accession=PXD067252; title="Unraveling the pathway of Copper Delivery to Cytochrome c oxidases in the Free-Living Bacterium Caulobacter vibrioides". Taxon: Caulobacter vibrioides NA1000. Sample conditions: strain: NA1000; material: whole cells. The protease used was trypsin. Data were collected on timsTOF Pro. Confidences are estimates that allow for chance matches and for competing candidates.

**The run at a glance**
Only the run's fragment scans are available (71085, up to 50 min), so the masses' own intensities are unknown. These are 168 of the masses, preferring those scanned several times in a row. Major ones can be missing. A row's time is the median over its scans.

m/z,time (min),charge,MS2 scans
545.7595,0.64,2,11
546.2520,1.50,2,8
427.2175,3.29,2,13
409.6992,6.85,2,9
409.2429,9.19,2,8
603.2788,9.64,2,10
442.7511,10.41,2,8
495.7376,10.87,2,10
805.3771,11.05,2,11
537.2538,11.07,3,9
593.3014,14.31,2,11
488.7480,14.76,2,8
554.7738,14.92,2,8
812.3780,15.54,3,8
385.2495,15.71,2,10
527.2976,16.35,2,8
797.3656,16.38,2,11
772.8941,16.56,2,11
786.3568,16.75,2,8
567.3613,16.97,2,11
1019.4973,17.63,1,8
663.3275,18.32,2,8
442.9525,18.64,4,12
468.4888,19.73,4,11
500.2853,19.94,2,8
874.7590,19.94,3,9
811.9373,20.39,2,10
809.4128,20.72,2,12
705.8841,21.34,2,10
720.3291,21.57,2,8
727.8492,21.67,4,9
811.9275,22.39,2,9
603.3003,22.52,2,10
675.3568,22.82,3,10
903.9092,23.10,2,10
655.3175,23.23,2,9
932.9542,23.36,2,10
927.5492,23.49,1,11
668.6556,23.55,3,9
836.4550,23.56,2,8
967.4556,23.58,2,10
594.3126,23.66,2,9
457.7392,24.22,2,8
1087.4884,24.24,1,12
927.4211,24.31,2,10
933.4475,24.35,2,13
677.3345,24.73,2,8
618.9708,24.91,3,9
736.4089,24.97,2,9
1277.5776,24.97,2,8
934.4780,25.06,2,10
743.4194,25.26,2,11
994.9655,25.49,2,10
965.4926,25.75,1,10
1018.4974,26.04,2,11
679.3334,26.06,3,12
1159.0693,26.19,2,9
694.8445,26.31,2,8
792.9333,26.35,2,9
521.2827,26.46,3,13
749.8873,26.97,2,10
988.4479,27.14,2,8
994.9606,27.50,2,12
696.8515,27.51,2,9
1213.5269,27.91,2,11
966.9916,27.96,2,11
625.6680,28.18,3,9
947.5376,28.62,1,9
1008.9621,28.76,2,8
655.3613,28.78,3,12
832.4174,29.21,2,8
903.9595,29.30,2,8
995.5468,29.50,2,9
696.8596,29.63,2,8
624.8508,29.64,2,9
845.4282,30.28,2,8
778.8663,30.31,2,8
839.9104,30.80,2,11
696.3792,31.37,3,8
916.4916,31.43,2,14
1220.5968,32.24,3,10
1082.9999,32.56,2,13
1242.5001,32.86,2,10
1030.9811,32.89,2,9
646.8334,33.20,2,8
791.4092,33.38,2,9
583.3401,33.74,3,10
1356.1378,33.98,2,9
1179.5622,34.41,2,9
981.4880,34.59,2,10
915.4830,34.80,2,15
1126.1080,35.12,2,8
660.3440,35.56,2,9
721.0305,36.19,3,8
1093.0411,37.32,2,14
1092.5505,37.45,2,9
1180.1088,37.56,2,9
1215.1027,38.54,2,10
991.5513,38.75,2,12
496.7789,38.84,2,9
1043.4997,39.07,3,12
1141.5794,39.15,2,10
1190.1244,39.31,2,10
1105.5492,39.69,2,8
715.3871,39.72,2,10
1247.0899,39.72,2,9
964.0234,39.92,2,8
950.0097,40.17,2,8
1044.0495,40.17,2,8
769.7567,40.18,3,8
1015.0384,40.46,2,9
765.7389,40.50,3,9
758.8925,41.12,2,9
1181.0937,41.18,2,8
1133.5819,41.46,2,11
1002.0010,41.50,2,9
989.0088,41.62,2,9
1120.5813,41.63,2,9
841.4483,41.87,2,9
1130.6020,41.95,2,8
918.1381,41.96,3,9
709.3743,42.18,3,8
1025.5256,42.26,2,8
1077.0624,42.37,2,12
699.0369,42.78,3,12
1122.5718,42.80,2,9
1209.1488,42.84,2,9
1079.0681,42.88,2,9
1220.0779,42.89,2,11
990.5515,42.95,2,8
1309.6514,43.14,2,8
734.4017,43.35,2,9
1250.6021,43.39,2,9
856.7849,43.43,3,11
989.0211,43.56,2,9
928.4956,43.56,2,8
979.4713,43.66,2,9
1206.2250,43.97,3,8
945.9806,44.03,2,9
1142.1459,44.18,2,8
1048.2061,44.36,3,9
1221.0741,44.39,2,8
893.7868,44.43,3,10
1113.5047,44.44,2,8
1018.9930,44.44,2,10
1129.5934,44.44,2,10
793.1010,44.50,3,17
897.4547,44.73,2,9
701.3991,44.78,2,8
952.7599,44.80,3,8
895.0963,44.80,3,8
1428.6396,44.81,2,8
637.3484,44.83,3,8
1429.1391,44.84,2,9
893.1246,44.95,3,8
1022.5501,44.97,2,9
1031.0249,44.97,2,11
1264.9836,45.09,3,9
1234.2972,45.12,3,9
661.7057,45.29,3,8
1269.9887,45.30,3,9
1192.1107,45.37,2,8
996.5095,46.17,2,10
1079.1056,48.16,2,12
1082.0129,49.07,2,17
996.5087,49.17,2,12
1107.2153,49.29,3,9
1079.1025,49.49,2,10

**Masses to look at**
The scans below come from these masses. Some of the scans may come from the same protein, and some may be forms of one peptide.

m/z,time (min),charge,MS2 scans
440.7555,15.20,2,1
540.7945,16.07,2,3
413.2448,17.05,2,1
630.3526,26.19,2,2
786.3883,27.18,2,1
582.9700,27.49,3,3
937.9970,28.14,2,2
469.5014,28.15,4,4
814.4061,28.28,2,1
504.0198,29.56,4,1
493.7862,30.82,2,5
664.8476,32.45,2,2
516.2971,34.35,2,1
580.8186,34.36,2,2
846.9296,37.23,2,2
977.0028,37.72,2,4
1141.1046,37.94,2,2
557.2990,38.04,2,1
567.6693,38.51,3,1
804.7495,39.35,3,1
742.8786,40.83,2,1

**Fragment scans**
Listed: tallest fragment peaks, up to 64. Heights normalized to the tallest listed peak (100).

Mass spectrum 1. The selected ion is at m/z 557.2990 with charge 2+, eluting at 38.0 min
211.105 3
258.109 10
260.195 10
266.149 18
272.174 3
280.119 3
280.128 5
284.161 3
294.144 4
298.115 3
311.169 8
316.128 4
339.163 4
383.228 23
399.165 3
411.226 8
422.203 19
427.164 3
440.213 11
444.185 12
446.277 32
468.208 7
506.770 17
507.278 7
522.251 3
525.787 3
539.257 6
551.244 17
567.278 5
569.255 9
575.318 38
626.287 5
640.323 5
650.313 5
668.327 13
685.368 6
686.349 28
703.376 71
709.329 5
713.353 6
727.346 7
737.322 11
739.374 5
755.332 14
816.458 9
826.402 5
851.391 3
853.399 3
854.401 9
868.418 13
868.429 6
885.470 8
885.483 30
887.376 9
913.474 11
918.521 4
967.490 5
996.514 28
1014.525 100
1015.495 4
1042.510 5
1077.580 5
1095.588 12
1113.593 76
Possible peptides:
1) VES[-18.0106]IQEWLK (confidence 80%)
2) VE[-18.0106]SIQEWLK (confidence 10%)
These differ only in where the modification sits.
Protein: Small ribosomal subunit protein bS16 (rpsP, B8GVS9)
Peak labels for the first candidate:
- 1014.525: y8
- 1113.593: p
- 703.376: y5
- 575.318: y4
- 446.277: y3
- 885.483: y7
- 996.514: y8-H2O
- 686.349: y5-NH3
- 383.228: a4
- 668.327: b6
- 444.185: QEW internal
- 440.213: ES[-18.0106]IQ internal
- 258.109: QE internal
- 260.195: y2
- 816.458: y6
- 854.401: b7
- 311.169: S[-18.0106]IQ internal
- 411.226: b4
- 685.368: y5-H2O
- 650.313: b6-H2O
- 967.490: b8
- 280.128: b3-H2O
- 316.128: EW internal
- 522.251: b5-NH3
- 211.105: b2-H2O

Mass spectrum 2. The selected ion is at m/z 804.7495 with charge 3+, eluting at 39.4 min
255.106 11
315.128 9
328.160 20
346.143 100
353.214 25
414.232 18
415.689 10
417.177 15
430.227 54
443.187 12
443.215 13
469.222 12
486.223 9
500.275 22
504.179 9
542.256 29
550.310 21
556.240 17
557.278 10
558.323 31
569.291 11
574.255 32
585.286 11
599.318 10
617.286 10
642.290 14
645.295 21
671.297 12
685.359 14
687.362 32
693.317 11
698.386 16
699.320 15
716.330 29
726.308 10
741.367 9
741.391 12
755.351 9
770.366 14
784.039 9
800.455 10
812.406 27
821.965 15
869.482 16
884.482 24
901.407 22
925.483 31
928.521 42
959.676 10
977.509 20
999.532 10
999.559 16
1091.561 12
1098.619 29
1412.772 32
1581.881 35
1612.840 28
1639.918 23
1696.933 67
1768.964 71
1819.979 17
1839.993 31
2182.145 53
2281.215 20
Possible peptides:
1) MVDLDAAGGAVSGGLVAGALEKPEGK (confidence 99%)
Protein: Zinc ribbon domain protein (CCNA_02211, A0A0H3CA43)
Peak labels:
- 346.143: b3
- 1696.933: y19
- 430.227: y4
- 2182.145: y24
- 928.521: y9
- 574.255: b5
- 1412.772: y15
- 687.362: y6
- 558.323: y5
- 716.330: b7
- 1098.619: y11
- 884.482: y20++
- 1639.918: y18
- 500.275: y10++
- 901.407: b10
- 645.295: b6
- 977.509: y22++
- 2281.215: y25
- 556.240: b5-H2O
- 698.386: y15-NH3++
- 999.559: y10
- 443.215: VDLD internal
- 1091.561: y24++
- 800.455: y7
- 755.351: b8-H2O
- 315.128: DAAG internal

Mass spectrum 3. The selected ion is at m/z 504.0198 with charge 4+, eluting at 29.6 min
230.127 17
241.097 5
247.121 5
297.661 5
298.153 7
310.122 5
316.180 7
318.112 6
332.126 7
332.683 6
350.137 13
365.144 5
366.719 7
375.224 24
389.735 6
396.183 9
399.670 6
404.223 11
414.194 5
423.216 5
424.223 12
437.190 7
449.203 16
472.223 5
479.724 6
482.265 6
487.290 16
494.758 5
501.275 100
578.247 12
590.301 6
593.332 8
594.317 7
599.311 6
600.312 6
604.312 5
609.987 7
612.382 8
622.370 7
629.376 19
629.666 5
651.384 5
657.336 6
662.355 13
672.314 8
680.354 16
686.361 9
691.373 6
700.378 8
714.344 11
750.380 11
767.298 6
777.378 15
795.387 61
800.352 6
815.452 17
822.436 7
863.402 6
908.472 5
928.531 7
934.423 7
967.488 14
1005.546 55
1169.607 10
Possible peptides:
1) WANDKGKADVLWKPGATR (confidence 90%)
Protein: a variant or close relative of Corrinoid adenosyltransferase (CCNA_00766, A0A0H3C685)
Peak labels:
- 501.275: y5
- 629.376: y6
- 230.127: a2
- 815.452: y7
- 404.223: y4
- 672.314: b6
- 928.531: y8
- 691.373: y13-NH3++

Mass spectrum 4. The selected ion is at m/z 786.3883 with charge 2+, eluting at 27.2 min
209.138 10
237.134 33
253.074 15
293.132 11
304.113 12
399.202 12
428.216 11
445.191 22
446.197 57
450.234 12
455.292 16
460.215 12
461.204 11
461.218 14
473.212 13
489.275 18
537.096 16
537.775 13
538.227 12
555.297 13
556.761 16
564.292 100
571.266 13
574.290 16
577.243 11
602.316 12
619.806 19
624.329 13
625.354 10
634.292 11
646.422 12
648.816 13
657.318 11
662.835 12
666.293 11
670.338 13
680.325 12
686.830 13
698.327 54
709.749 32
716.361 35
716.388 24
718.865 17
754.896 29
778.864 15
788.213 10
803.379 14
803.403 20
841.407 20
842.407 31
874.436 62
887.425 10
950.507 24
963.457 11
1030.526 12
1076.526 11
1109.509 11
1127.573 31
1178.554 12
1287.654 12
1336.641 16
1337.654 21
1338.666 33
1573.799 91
Possible peptides:
1) LSEDPGVASAAANVDR (confidence 90%)
Protein: Glucan 1,4-beta-glucosidase (celD, A0A0H3C9L1)
Peak labels:
- 564.292: y12++
- 874.436: y9
- 698.327: b7
- 716.361: y7
- 1127.573: y12
- 445.191: b4
- 803.403: y8
- 574.290: y5
- 555.297: y12-H2O++
- 670.338: a7
- 680.325: b7-H2O
- 1030.526: y11

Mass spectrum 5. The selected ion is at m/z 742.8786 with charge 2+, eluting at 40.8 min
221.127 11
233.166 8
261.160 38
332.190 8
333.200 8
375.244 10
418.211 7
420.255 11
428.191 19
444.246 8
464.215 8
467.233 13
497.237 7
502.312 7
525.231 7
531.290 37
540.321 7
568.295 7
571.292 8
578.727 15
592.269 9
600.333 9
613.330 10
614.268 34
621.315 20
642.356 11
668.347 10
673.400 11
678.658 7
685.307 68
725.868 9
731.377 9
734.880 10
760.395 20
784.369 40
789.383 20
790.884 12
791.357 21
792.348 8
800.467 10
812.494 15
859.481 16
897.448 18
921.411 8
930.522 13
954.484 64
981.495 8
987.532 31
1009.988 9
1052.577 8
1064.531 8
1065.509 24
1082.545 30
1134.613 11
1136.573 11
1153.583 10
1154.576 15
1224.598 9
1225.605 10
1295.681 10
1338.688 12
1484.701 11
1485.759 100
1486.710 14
Possible peptides:
1) FLAAQGLVAWTHGN (confidence 90%)
Protein: Small ribosomal subunit protein bS16 (rpsP, B8GVS9)
Peak labels:
- 685.307: y6
- 954.484: y9
- 784.369: y7
- 261.160: b2
- 531.290: b5
- 614.268: y5
- 1082.545: y10
- 1065.509: y10-NH3
- 428.191: y4
- 897.448: y8
- 1225.605: y12 M+1
- 800.467: b8
- 1295.681: b12
- 668.347: b13-NH3++
- 1153.583: y11
- 1224.598: y12
- 233.166: a2
- 1064.531: y10-H2O
- 571.292: b6-NH3
- 568.295: y11-H2O++

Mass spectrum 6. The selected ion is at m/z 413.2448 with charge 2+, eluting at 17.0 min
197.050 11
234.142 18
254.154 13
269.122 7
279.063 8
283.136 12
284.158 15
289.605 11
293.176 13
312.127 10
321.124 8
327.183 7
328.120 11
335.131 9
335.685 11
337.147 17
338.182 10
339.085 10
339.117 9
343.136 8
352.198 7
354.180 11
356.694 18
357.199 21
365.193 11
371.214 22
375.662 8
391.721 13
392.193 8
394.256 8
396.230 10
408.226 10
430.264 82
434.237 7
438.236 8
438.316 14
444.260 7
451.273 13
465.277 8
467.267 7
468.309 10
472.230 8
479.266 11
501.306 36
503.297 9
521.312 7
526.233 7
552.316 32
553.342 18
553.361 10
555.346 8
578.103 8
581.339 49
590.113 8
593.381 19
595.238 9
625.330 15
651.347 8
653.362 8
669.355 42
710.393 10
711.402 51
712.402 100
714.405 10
Possible peptides:
1) LAT[-18.0106]GAPVSK (confidence 85%)
2) another sequence or form (confidence 15%)
Protein: Corrinoid adenosyltransferase (CCNA_00766, A0A0H3C685)
Peak labels:
- 712.402: y8
- 430.264: y4
- 501.306: y5
- 234.142: y2
- 396.230: b5

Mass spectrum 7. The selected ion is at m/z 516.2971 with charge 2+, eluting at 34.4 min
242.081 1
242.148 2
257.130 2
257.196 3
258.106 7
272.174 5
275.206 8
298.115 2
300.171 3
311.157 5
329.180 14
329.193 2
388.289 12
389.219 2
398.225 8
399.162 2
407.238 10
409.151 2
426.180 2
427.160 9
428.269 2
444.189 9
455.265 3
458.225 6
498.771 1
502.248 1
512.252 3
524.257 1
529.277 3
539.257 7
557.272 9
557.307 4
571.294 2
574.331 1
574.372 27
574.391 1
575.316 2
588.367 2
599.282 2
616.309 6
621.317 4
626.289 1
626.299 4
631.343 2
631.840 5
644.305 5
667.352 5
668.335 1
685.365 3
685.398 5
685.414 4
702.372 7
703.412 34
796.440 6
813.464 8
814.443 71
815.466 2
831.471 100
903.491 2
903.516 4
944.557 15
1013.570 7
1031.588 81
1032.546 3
Possible peptides:
1) SIQEWLKK (confidence 99%)
Protein: Small ribosomal subunit protein bS16 (rpsP, B8GVS9)
Peak labels:
- 831.471: y6
- 1031.588: p
- 814.443: y6-NH3
- 703.412: y5
- 574.372: y4
- 944.557: y7
- 329.180: b3
- 388.289: y3
- 407.238: y6-H2O++
- 557.272: IQEW internal
- 444.189: QEW internal
- 275.206: y2
- 813.464: y6-H2O
- 258.106: QE internal
- 458.225: b4
- 616.309: a5
- 685.398: y5-H2O
- 272.174: WL-CO internal
- 644.305: b5
- 557.307: EWLK internal
- 257.196: y2-H2O
- 300.171: WL internal
- 426.180: QEW-H2O internal
- 242.148: IQ internal
- 626.289: b5-H2O

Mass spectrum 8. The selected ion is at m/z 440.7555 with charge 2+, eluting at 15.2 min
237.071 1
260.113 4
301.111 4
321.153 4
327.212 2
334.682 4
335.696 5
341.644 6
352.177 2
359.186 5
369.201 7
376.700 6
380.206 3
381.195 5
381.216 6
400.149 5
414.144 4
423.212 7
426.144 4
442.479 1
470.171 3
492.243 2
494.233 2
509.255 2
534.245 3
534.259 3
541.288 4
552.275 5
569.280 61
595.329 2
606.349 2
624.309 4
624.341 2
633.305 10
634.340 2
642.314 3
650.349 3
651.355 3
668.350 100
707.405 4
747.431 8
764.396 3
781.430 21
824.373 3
Possible peptides:
1) VLVEAGHR (confidence 95%)
Protein: McrA-family restriction endonuclease (CCNA_01944, A0A0H3C953)
Peak labels:
- 668.350: y6
- 569.280: y5
- 781.430: y7
- 369.201: y3
- 423.212: y4-NH3
- 334.682: y6++
- 352.177: y3-NH3

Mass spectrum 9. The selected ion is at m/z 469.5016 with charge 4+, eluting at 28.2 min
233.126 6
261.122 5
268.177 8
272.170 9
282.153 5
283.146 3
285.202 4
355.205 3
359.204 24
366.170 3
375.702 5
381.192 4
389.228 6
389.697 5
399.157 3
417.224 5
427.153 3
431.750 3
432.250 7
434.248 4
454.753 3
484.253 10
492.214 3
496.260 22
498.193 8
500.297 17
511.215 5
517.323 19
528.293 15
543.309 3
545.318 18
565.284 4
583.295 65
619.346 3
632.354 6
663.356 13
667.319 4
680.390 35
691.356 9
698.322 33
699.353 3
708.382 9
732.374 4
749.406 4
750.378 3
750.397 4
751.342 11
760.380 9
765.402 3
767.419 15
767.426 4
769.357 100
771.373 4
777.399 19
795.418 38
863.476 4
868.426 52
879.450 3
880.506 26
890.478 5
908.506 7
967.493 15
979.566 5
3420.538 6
Possible peptides:
1) KRPYYSIVVADSHSPR (confidence 99%)
Protein: Small ribosomal subunit protein bS16 (rpsP, B8GVS9)
Peak labels:
- 769.357: y7
- 583.295: y5
- 868.426: y8
- 795.418: b6
- 680.390: a5
- 698.322: y6
- 880.506: a7
- 359.204: y3
- 496.260: y4
- 777.399: b6-H2O
- 517.323: a4
- 545.318: b4
- 967.493: y9
- 528.293: b4-NH3
- 767.419: a6
- 751.342: y7-H2O
- 484.253: y9++
- 691.356: b5-NH3
- 708.382: b5
- 272.170: y2
- 268.177: b2-NH3
- 908.506: b7
- 233.126: PY-CO internal
- 389.697: b6-NH3++
- 261.122: PY internal
- 511.215: PYYS internal
- 890.478: b7-H2O
- 417.224: RPY internal
- 285.202: b2
- 565.284: y5-H2O
- 454.753: b7++
- 283.146: y5-H2O++
- 750.378: b13-NH3++

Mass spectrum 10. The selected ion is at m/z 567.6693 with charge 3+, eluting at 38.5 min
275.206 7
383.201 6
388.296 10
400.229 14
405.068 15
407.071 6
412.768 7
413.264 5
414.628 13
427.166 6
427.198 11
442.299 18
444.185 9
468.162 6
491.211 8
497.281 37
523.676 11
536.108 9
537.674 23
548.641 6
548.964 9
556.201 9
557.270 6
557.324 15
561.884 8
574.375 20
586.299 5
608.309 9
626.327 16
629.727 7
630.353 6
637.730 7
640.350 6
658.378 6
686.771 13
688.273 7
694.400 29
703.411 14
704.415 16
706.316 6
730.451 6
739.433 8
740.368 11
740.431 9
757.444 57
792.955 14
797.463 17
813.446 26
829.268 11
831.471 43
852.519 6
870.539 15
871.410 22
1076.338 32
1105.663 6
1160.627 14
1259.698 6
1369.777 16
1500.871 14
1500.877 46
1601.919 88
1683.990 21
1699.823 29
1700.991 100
Against scan 7, the neutral mass is about 669.41 Da heavier. Recurring here: scan 7's y2, y3, y4, y5 and y6.
Possible peptides:
1) VTLKVESIQEWLKK (confidence 99%)
Protein: Small ribosomal subunit protein bS16 (rpsP, B8GVS9)
Peak labels:
- 1700.991: p
- 1601.919: y13
- 757.444: b7
- 1500.877: y12
- 831.471: y6
- 694.400: y11++
- 574.375: y4
- 442.299: b4
- 1369.777: y11-H2O
- 870.539: b8
- 703.411: y5
- 792.955: y13-NH3++
- 1160.627: y9
- 388.296: y3
- 444.185: QEW internal
- 739.433: b7-H2O
- 275.206: y2
- 852.519: b8-H2O
- 557.270: IQEW internal
- 1259.698: y10
- 630.353: y10++

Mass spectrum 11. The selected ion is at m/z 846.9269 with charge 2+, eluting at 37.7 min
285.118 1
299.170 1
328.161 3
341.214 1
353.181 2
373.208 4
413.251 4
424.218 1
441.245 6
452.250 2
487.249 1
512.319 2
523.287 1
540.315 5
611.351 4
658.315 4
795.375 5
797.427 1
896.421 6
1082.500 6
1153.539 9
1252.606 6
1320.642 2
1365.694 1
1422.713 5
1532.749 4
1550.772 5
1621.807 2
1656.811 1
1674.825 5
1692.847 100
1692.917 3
Possible peptides:
1) AAQGLVAWTHGNNPEK (confidence 99%)
Protein: Small ribosomal subunit protein bS16 (rpsP, B8GVS9)
Peak labels:
- 1692.847: p
- 1153.539: y10
- 1082.500: y9
- 896.421: y8
- 441.245: b5
- 1252.606: y11
- 1422.713: y13
- 540.315: b6
- 795.375: y7
- 1550.772: y14
- 413.251: a5
- 373.208: y3
- 658.315: y6
- 1532.749: y14-H2O
- 611.351: b7
- 328.161: b4
- 1621.807: y15
- 512.319: a6
- 1320.642: b13
- 523.287: b6-NH3
- 424.218: b5-NH3
- 487.249: y4
- 797.427: b8
- 1365.694: y12
- 299.170: QGL internal

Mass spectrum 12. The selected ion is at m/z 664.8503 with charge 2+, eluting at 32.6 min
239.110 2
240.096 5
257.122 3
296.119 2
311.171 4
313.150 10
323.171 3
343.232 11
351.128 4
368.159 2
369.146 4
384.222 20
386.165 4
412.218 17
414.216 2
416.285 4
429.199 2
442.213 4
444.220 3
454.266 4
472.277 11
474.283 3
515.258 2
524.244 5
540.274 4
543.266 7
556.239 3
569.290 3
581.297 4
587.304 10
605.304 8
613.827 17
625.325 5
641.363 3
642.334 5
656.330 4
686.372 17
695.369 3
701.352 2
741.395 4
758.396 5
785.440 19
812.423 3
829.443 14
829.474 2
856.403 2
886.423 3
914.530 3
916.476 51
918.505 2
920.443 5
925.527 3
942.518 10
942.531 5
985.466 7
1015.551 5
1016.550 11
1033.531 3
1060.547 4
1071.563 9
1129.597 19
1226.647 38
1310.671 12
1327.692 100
Possible peptides:
1) TPNVMVVDEPVK via the M+1 peak (confidence 90%)
Protein: Multimodular transpeptidase-transglycosylase PbpX (pbpX, A0A0H3C6C5)
Peak labels:
- 1327.692: p
- 916.476: y8
- 1226.647: y11
- 384.222: y7-H2O++
- 1129.597: y10
- 785.440: y7
- 686.372: y6
- 613.827: y11++
- 412.218: b4
- 343.232: y3
- 1016.550: y9 M+1
- 472.277: y4
- 587.304: y5
- 313.150: b3
- 543.266: b5
- 985.466: b9
- 1015.551: y9
- 642.334: b6
- 454.266: y4-H2O
- 442.213: PNVM internal
- 741.395: b7
- 311.171: PNV internal
- 569.290: y5-H2O
- 296.119: b3-NH3

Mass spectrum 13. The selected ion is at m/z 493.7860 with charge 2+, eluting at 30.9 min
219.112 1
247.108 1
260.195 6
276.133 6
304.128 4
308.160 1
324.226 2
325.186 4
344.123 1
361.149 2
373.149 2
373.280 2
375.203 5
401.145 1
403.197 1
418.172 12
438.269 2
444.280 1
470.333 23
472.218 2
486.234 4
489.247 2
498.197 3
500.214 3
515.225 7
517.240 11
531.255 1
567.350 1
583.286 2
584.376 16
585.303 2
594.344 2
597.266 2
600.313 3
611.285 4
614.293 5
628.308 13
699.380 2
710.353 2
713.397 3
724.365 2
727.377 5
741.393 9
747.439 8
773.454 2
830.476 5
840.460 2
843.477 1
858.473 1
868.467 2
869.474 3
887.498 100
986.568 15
Possible peptides:
1) VGT[-18.0106]YNPLLK (confidence 90%)
Protein: Small ribosomal subunit protein bS16 (rpsP, B8GVS9)
Peak labels:
- 887.498: y8
- 470.333: y4
- 584.376: y5
- 986.568: p
- 418.172: GT[-18.0106]YN internal
- 517.240: b5
- 747.439: y6
- 260.195: y2
- 614.293: b6
- 727.377: b7
- 830.476: y7
- 375.203: a4
- 304.128: GT[-18.0106]Y internal
- 325.186: NPL internal
- 500.214: b5-NH3
- 840.460: b8
- 361.149: T[-18.0106]YN internal
- 597.266: b6-NH3
- 324.226: PLL internal
- 373.280: y3
- 710.353: b7-NH3
- 699.380: a7
- 438.269: NPLL internal
- 489.247: a5
- 247.108: T[-18.0106]Y internal
- 567.350: y5-NH3
- 403.197: b4
- 219.112: T[-18.0106]Y-CO internal

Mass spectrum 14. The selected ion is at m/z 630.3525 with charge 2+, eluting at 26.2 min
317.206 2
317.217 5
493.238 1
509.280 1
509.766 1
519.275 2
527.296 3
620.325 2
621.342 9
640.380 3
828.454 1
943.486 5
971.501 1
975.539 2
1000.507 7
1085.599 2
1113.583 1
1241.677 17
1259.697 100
Possible peptides:
1) QRLEITSDGLK (confidence 99%)
Protein: Zinc ribbon domain protein (CCNA_02211, A0A0H3CA43)
Peak labels:
- 1259.697: p
- 621.342: p-H2O++
- 1000.507: b9
- 943.486: b8
- 317.217: y3
- 640.380: b5
- 527.296: b4
- 519.275: y5
- 1085.599: a10
- 620.325: y6
- 975.539: y9
- 828.454: b7
- 1113.583: b10
- 509.280: b4-H2O

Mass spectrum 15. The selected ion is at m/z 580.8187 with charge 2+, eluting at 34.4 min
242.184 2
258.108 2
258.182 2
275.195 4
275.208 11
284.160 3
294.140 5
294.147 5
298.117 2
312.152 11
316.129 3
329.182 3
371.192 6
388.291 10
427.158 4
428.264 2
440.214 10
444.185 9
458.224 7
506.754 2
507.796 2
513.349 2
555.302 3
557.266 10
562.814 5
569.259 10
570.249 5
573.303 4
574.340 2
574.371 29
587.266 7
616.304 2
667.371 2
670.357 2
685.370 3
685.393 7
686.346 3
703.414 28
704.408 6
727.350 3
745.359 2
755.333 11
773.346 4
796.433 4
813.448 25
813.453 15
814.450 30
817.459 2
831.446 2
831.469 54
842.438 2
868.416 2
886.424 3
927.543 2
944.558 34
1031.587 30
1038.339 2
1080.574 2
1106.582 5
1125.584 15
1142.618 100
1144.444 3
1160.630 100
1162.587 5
Relative to scan 7, the neutral mass is about 129.04 Da heavier. The peaks in common include scan 7's y2, y3, y4, y5, y6 and y7. Moved by the same mass: scan 7's b3 to 458.224 (b4 here), b4 to 587.266 (b5 here), b5 to 773.346 (b6 here).
Possible peptides:
1) ESIQEWLKK (confidence 99%)
Protein: Small ribosomal subunit protein bS16 (rpsP, B8GVS9)
Peak labels:
- 1160.630: p
- 831.469: y6
- 944.558: y7
- 814.450: y6-NH3
- 1031.587: y8
- 574.371: y4
- 703.414: y5
- 813.453: y6-H2O
- 275.208: y2
- 755.333: b6-H2O
- 312.152: b3-H2O
- 388.291: y3
- 569.259: b5-H2O
- 440.214: b4-H2O
- 444.185: QEW internal
- 587.266: b5
- 458.224: b4
- 371.192: IQE internal
- 773.346: b6
- 886.424: b7
- 316.129: EW internal
- 329.182: SIQ internal
- 298.117: EW-H2O internal
- 258.182: y2-NH3
- 242.184: LK internal
- 428.264: WLK internal
- 868.416: b7-H2O
- 258.108: QE internal

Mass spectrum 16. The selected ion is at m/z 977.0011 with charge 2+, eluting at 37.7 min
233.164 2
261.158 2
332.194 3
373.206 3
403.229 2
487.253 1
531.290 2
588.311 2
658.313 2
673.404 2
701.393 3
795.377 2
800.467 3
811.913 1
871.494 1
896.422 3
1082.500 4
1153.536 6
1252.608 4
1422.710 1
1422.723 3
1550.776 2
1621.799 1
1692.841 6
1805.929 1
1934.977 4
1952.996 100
Relative to scan 11, the neutral mass is about 260.15 Da heavier. Shared peaks include scan 11's y7, y8, y9, y10, y11, y13, y14 and y15. Shifted by that mass: that scan's b4 to 588.311 (b6 here), b5 to 701.393 (b7 here), b6 to 800.467 (b8 here), b7 to 871.494 (b9 here).
Possible peptides:
1) FLAAQGLVAWTHGNNPEK (confidence 99%)
Protein: Small ribosomal subunit protein bS16 (rpsP, B8GVS9)
Peak labels:
- 1952.996: p
- 1153.536: y10
- 1692.841: y16
- 1082.500: y9
- 1252.608: y11
- 373.206: y3
- 701.393: b7
- 800.467: b8
- 896.422: y8
- 332.194: b3
- 1550.776: y14
- 261.158: b2
- 658.313: y6
- 531.290: b5
- 673.404: a7
- 403.229: b4
- 795.377: y7
- 233.164: a2
- 588.311: b6
- 871.494: b9
- 1621.799: y15
- 1805.929: y17
- 487.253: y4
- 1422.710: y13

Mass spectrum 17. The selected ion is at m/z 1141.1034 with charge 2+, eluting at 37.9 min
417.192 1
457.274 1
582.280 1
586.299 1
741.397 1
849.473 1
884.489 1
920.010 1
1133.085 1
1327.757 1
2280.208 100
Possible peptides:
1) VDLDAAGGAVSGGLVAGALEKPEGK (confidence 60%)
2) another sequence or form (confidence 40%)
Protein: Zinc ribbon domain protein (CCNA_02211, A0A0H3CA43), if the peptide is right
Peak labels:
- 884.489: y20++
- 920.010: y21++

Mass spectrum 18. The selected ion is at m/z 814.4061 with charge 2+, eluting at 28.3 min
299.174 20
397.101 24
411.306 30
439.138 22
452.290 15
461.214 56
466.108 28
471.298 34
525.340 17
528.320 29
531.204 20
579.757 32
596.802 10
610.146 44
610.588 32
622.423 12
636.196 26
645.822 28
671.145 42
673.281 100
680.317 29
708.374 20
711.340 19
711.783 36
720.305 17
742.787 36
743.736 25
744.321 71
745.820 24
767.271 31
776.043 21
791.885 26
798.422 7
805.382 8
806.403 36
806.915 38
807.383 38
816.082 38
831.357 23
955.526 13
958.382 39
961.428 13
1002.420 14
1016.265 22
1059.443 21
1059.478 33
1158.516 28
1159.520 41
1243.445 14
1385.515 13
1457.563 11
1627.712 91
Possible peptides:
1) LGSVLVGGNSAPDGNDR (confidence 90%)
Protein: Glucan 1,4-beta-glucosidase (celD, A0A0H3C9L1)
Peak labels:
- 673.281: y6
- 744.321: y7
- 461.214: y4
- 1159.520: y12 M+1
- 579.757: y12++
- 1158.516: y12
- 831.357: y8
- 1059.443: y11
- 452.290: b5-H2O
- 1002.420: y10
- 955.526: b11

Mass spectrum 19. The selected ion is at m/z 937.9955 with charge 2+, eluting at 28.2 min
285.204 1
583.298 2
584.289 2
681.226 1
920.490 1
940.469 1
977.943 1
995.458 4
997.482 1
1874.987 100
Possible peptides:
1) KRPYYSIVVADSHSPR (confidence 60%)
2) another sequence or form (confidence 40%)
Protein: Small ribosomal subunit protein bS16 (rpsP, B8GVS9), if the peptide is right
Peak labels:
- 1874.987: p
- 583.298: y5
- 285.204: b2

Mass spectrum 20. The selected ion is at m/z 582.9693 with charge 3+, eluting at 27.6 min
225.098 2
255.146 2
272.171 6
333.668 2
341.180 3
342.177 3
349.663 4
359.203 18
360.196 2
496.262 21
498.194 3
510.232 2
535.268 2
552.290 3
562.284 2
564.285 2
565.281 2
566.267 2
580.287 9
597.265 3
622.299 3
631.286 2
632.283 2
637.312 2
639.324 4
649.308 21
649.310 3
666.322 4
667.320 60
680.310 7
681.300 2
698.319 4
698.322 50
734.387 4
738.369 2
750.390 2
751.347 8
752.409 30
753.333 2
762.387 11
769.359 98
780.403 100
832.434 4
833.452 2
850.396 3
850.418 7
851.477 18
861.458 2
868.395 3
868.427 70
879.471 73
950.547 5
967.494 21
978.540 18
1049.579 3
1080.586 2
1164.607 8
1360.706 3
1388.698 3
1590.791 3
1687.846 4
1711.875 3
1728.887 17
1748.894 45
Against scan 9, the neutral mass is about 128.09 Da lighter. The peaks in common include that scan's y2, y3, y4, y6, y7, y8 and y9. Moved by the same mass: that scan's b5 to 580.287 (b4 here), b6 to 667.320 (b5 here), b7 to 780.403 (b6 here).
Possible peptides:
1) RPYYSIVVADSHSPR (confidence 99%)
Protein: Small ribosomal subunit protein bS16 (rpsP, B8GVS9)
Peak labels:
- 780.403: b6
- 769.359: y7
- 879.471: b7
- 868.427: y8
- 667.320: b5
- 698.322: y6
- 752.409: a6
- 496.262: y4
- 967.494: y9
- 978.540: b8
- 851.477: a7
- 359.203: y3
- 762.387: b6-H2O
- 580.287: b4
- 751.347: y7-H2O
- 1164.607: b10
- 680.310: y6-H2O
- 850.418: y8-H2O
- 272.171: y2
- 950.547: a8
- 349.663: y6++
- 639.324: a5
- 1590.791: y14
- 1049.579: b9
- 1360.706: a12
- 1388.698: b12
- 552.290: a4
- 649.310: b5-H2O
- 342.177: y3-NH3
- 565.281: y5-H2O
- 681.300: y6-NH3
- 255.146: y2-NH3
- 225.098: SH internal
- 861.458: b7-H2O
- 738.369: b13++
- 1080.586: y10
- 566.267: y5-NH3

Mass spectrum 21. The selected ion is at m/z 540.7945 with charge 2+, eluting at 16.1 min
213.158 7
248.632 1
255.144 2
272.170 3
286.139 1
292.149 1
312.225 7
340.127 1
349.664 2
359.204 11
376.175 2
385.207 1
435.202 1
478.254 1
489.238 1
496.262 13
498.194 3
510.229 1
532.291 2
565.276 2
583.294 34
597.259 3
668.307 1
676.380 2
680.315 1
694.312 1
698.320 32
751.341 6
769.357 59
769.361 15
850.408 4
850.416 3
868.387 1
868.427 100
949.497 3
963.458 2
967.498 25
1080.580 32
Compared with scan 20, the neutral mass is about 666.31 Da lighter. The peaks in common include scan 20's y2, y3, y4, y6, y6++, y7, y8 and y9. Shifted by that mass: scan 20's b7 to 213.158 (b2 here), b8 to 312.225 (b3 here).
Possible peptides:
1) IVVADSHSPR (confidence 99%)
Protein: Small ribosomal subunit protein bS16 (rpsP, B8GVS9)
Peak labels:
- 868.427: y8
- 769.357: y7
- 583.294: y5
- 1080.580: p
- 698.320: y6
- 967.498: y9
- 496.262: y4
- 359.204: y3
- 312.225: b3
- 213.158: b2
- 751.341: y7-H2O
- 272.170: y2
- 850.416: y8-H2O
- 949.497: y9-H2O
- 376.175: y7-H2O++
- 565.276: y5-H2O
- 255.144: y2-NH3
- 349.664: y6++
- 478.254: y4-H2O
- 292.149: y5++
- 680.315: y6-H2O
- 340.127: DSH internal
- 286.139: VAD internal
- 385.207: VVAD internal

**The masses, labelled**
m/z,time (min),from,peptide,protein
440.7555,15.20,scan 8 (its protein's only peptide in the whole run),VLVEAGHR,McrA-family restriction endonuclease (A0A0H3C953) (rests on one peptide)
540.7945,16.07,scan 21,IVVADSHSPR,rpsP
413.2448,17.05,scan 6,LAT[-18.0106]GAPVSK,Corrinoid adenosyltransferase (A0A0H3C685)
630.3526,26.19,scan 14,QRLEITSDGLK,Zinc ribbon domain protein (A0A0H3CA43)
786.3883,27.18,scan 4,LSEDPGVASAAANVDR,celD
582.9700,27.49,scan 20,RPYYSIVVADSHSPR,rpsP
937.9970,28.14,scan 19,KRPYYSIVVADSHSPR (uncertain),"rpsP, if the peptide is right"
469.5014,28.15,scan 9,KRPYYSIVVADSHSPR,rpsP
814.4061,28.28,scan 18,LGSVLVGGNSAPDGNDR,celD
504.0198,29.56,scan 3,WANDKGKADVLWKPGATR,a variant or close relative of Corrinoid adenosyltransferase (A0A0H3C685)
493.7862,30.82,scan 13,VGT[-18.0106]YNPLLK,rpsP
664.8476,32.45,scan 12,TPNVMVVDEPVK via the M+1 peak,pbpX
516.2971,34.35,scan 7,SIQEWLKK,rpsP
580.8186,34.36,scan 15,ESIQEWLKK,rpsP
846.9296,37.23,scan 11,AAQGLVAWTHGNNPEK,rpsP
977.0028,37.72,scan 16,FLAAQGLVAWTHGNNPEK,rpsP
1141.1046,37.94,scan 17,VDLDAAGGAVSGGLVAGALEKPEGK (uncertain),"Zinc ribbon domain protein (A0A0H3CA43), if the peptide is right"
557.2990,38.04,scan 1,VES[-18.0106]IQEWLK (site uncertain),rpsP
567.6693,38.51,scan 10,VTLKVESIQEWLKK,rpsP
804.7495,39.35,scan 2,MVDLDAAGGAVSGGLVAGALEKPEGK,Zinc ribbon domain protein (A0A0H3CA43)
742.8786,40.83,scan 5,FLAAQGLVAWTHGN,rpsP

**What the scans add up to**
- Scans 1, 5, 7, 9, 10, 11, 13, 15, 16, 20 and 21: 11 peptides of Small ribosomal subunit protein bS16 (rpsP, B8GVS9). These scans cover residues 13-28, 36-44, 51-64 and 75-92 of its 165 residues. Scan 19 may belong here too.
- Scans 2 and 14: 2 peptides of Zinc ribbon domain protein (CCNA_02211, A0A0H3CA43). These scans cover residues 1-26 and 183-193 of its 380 residues. Scan 17 may belong here too.
- Scans 3 and 6: 2 peptides of Corrinoid adenosyltransferase (CCNA_00766, A0A0H3C685) or of its close relatives.
- Scans 4 and 18: 2 peptides of Glucan 1,4-beta-glucosidase (celD, A0A0H3C9L1). These scans cover residues 91-107 and 648-663 of its 821 residues.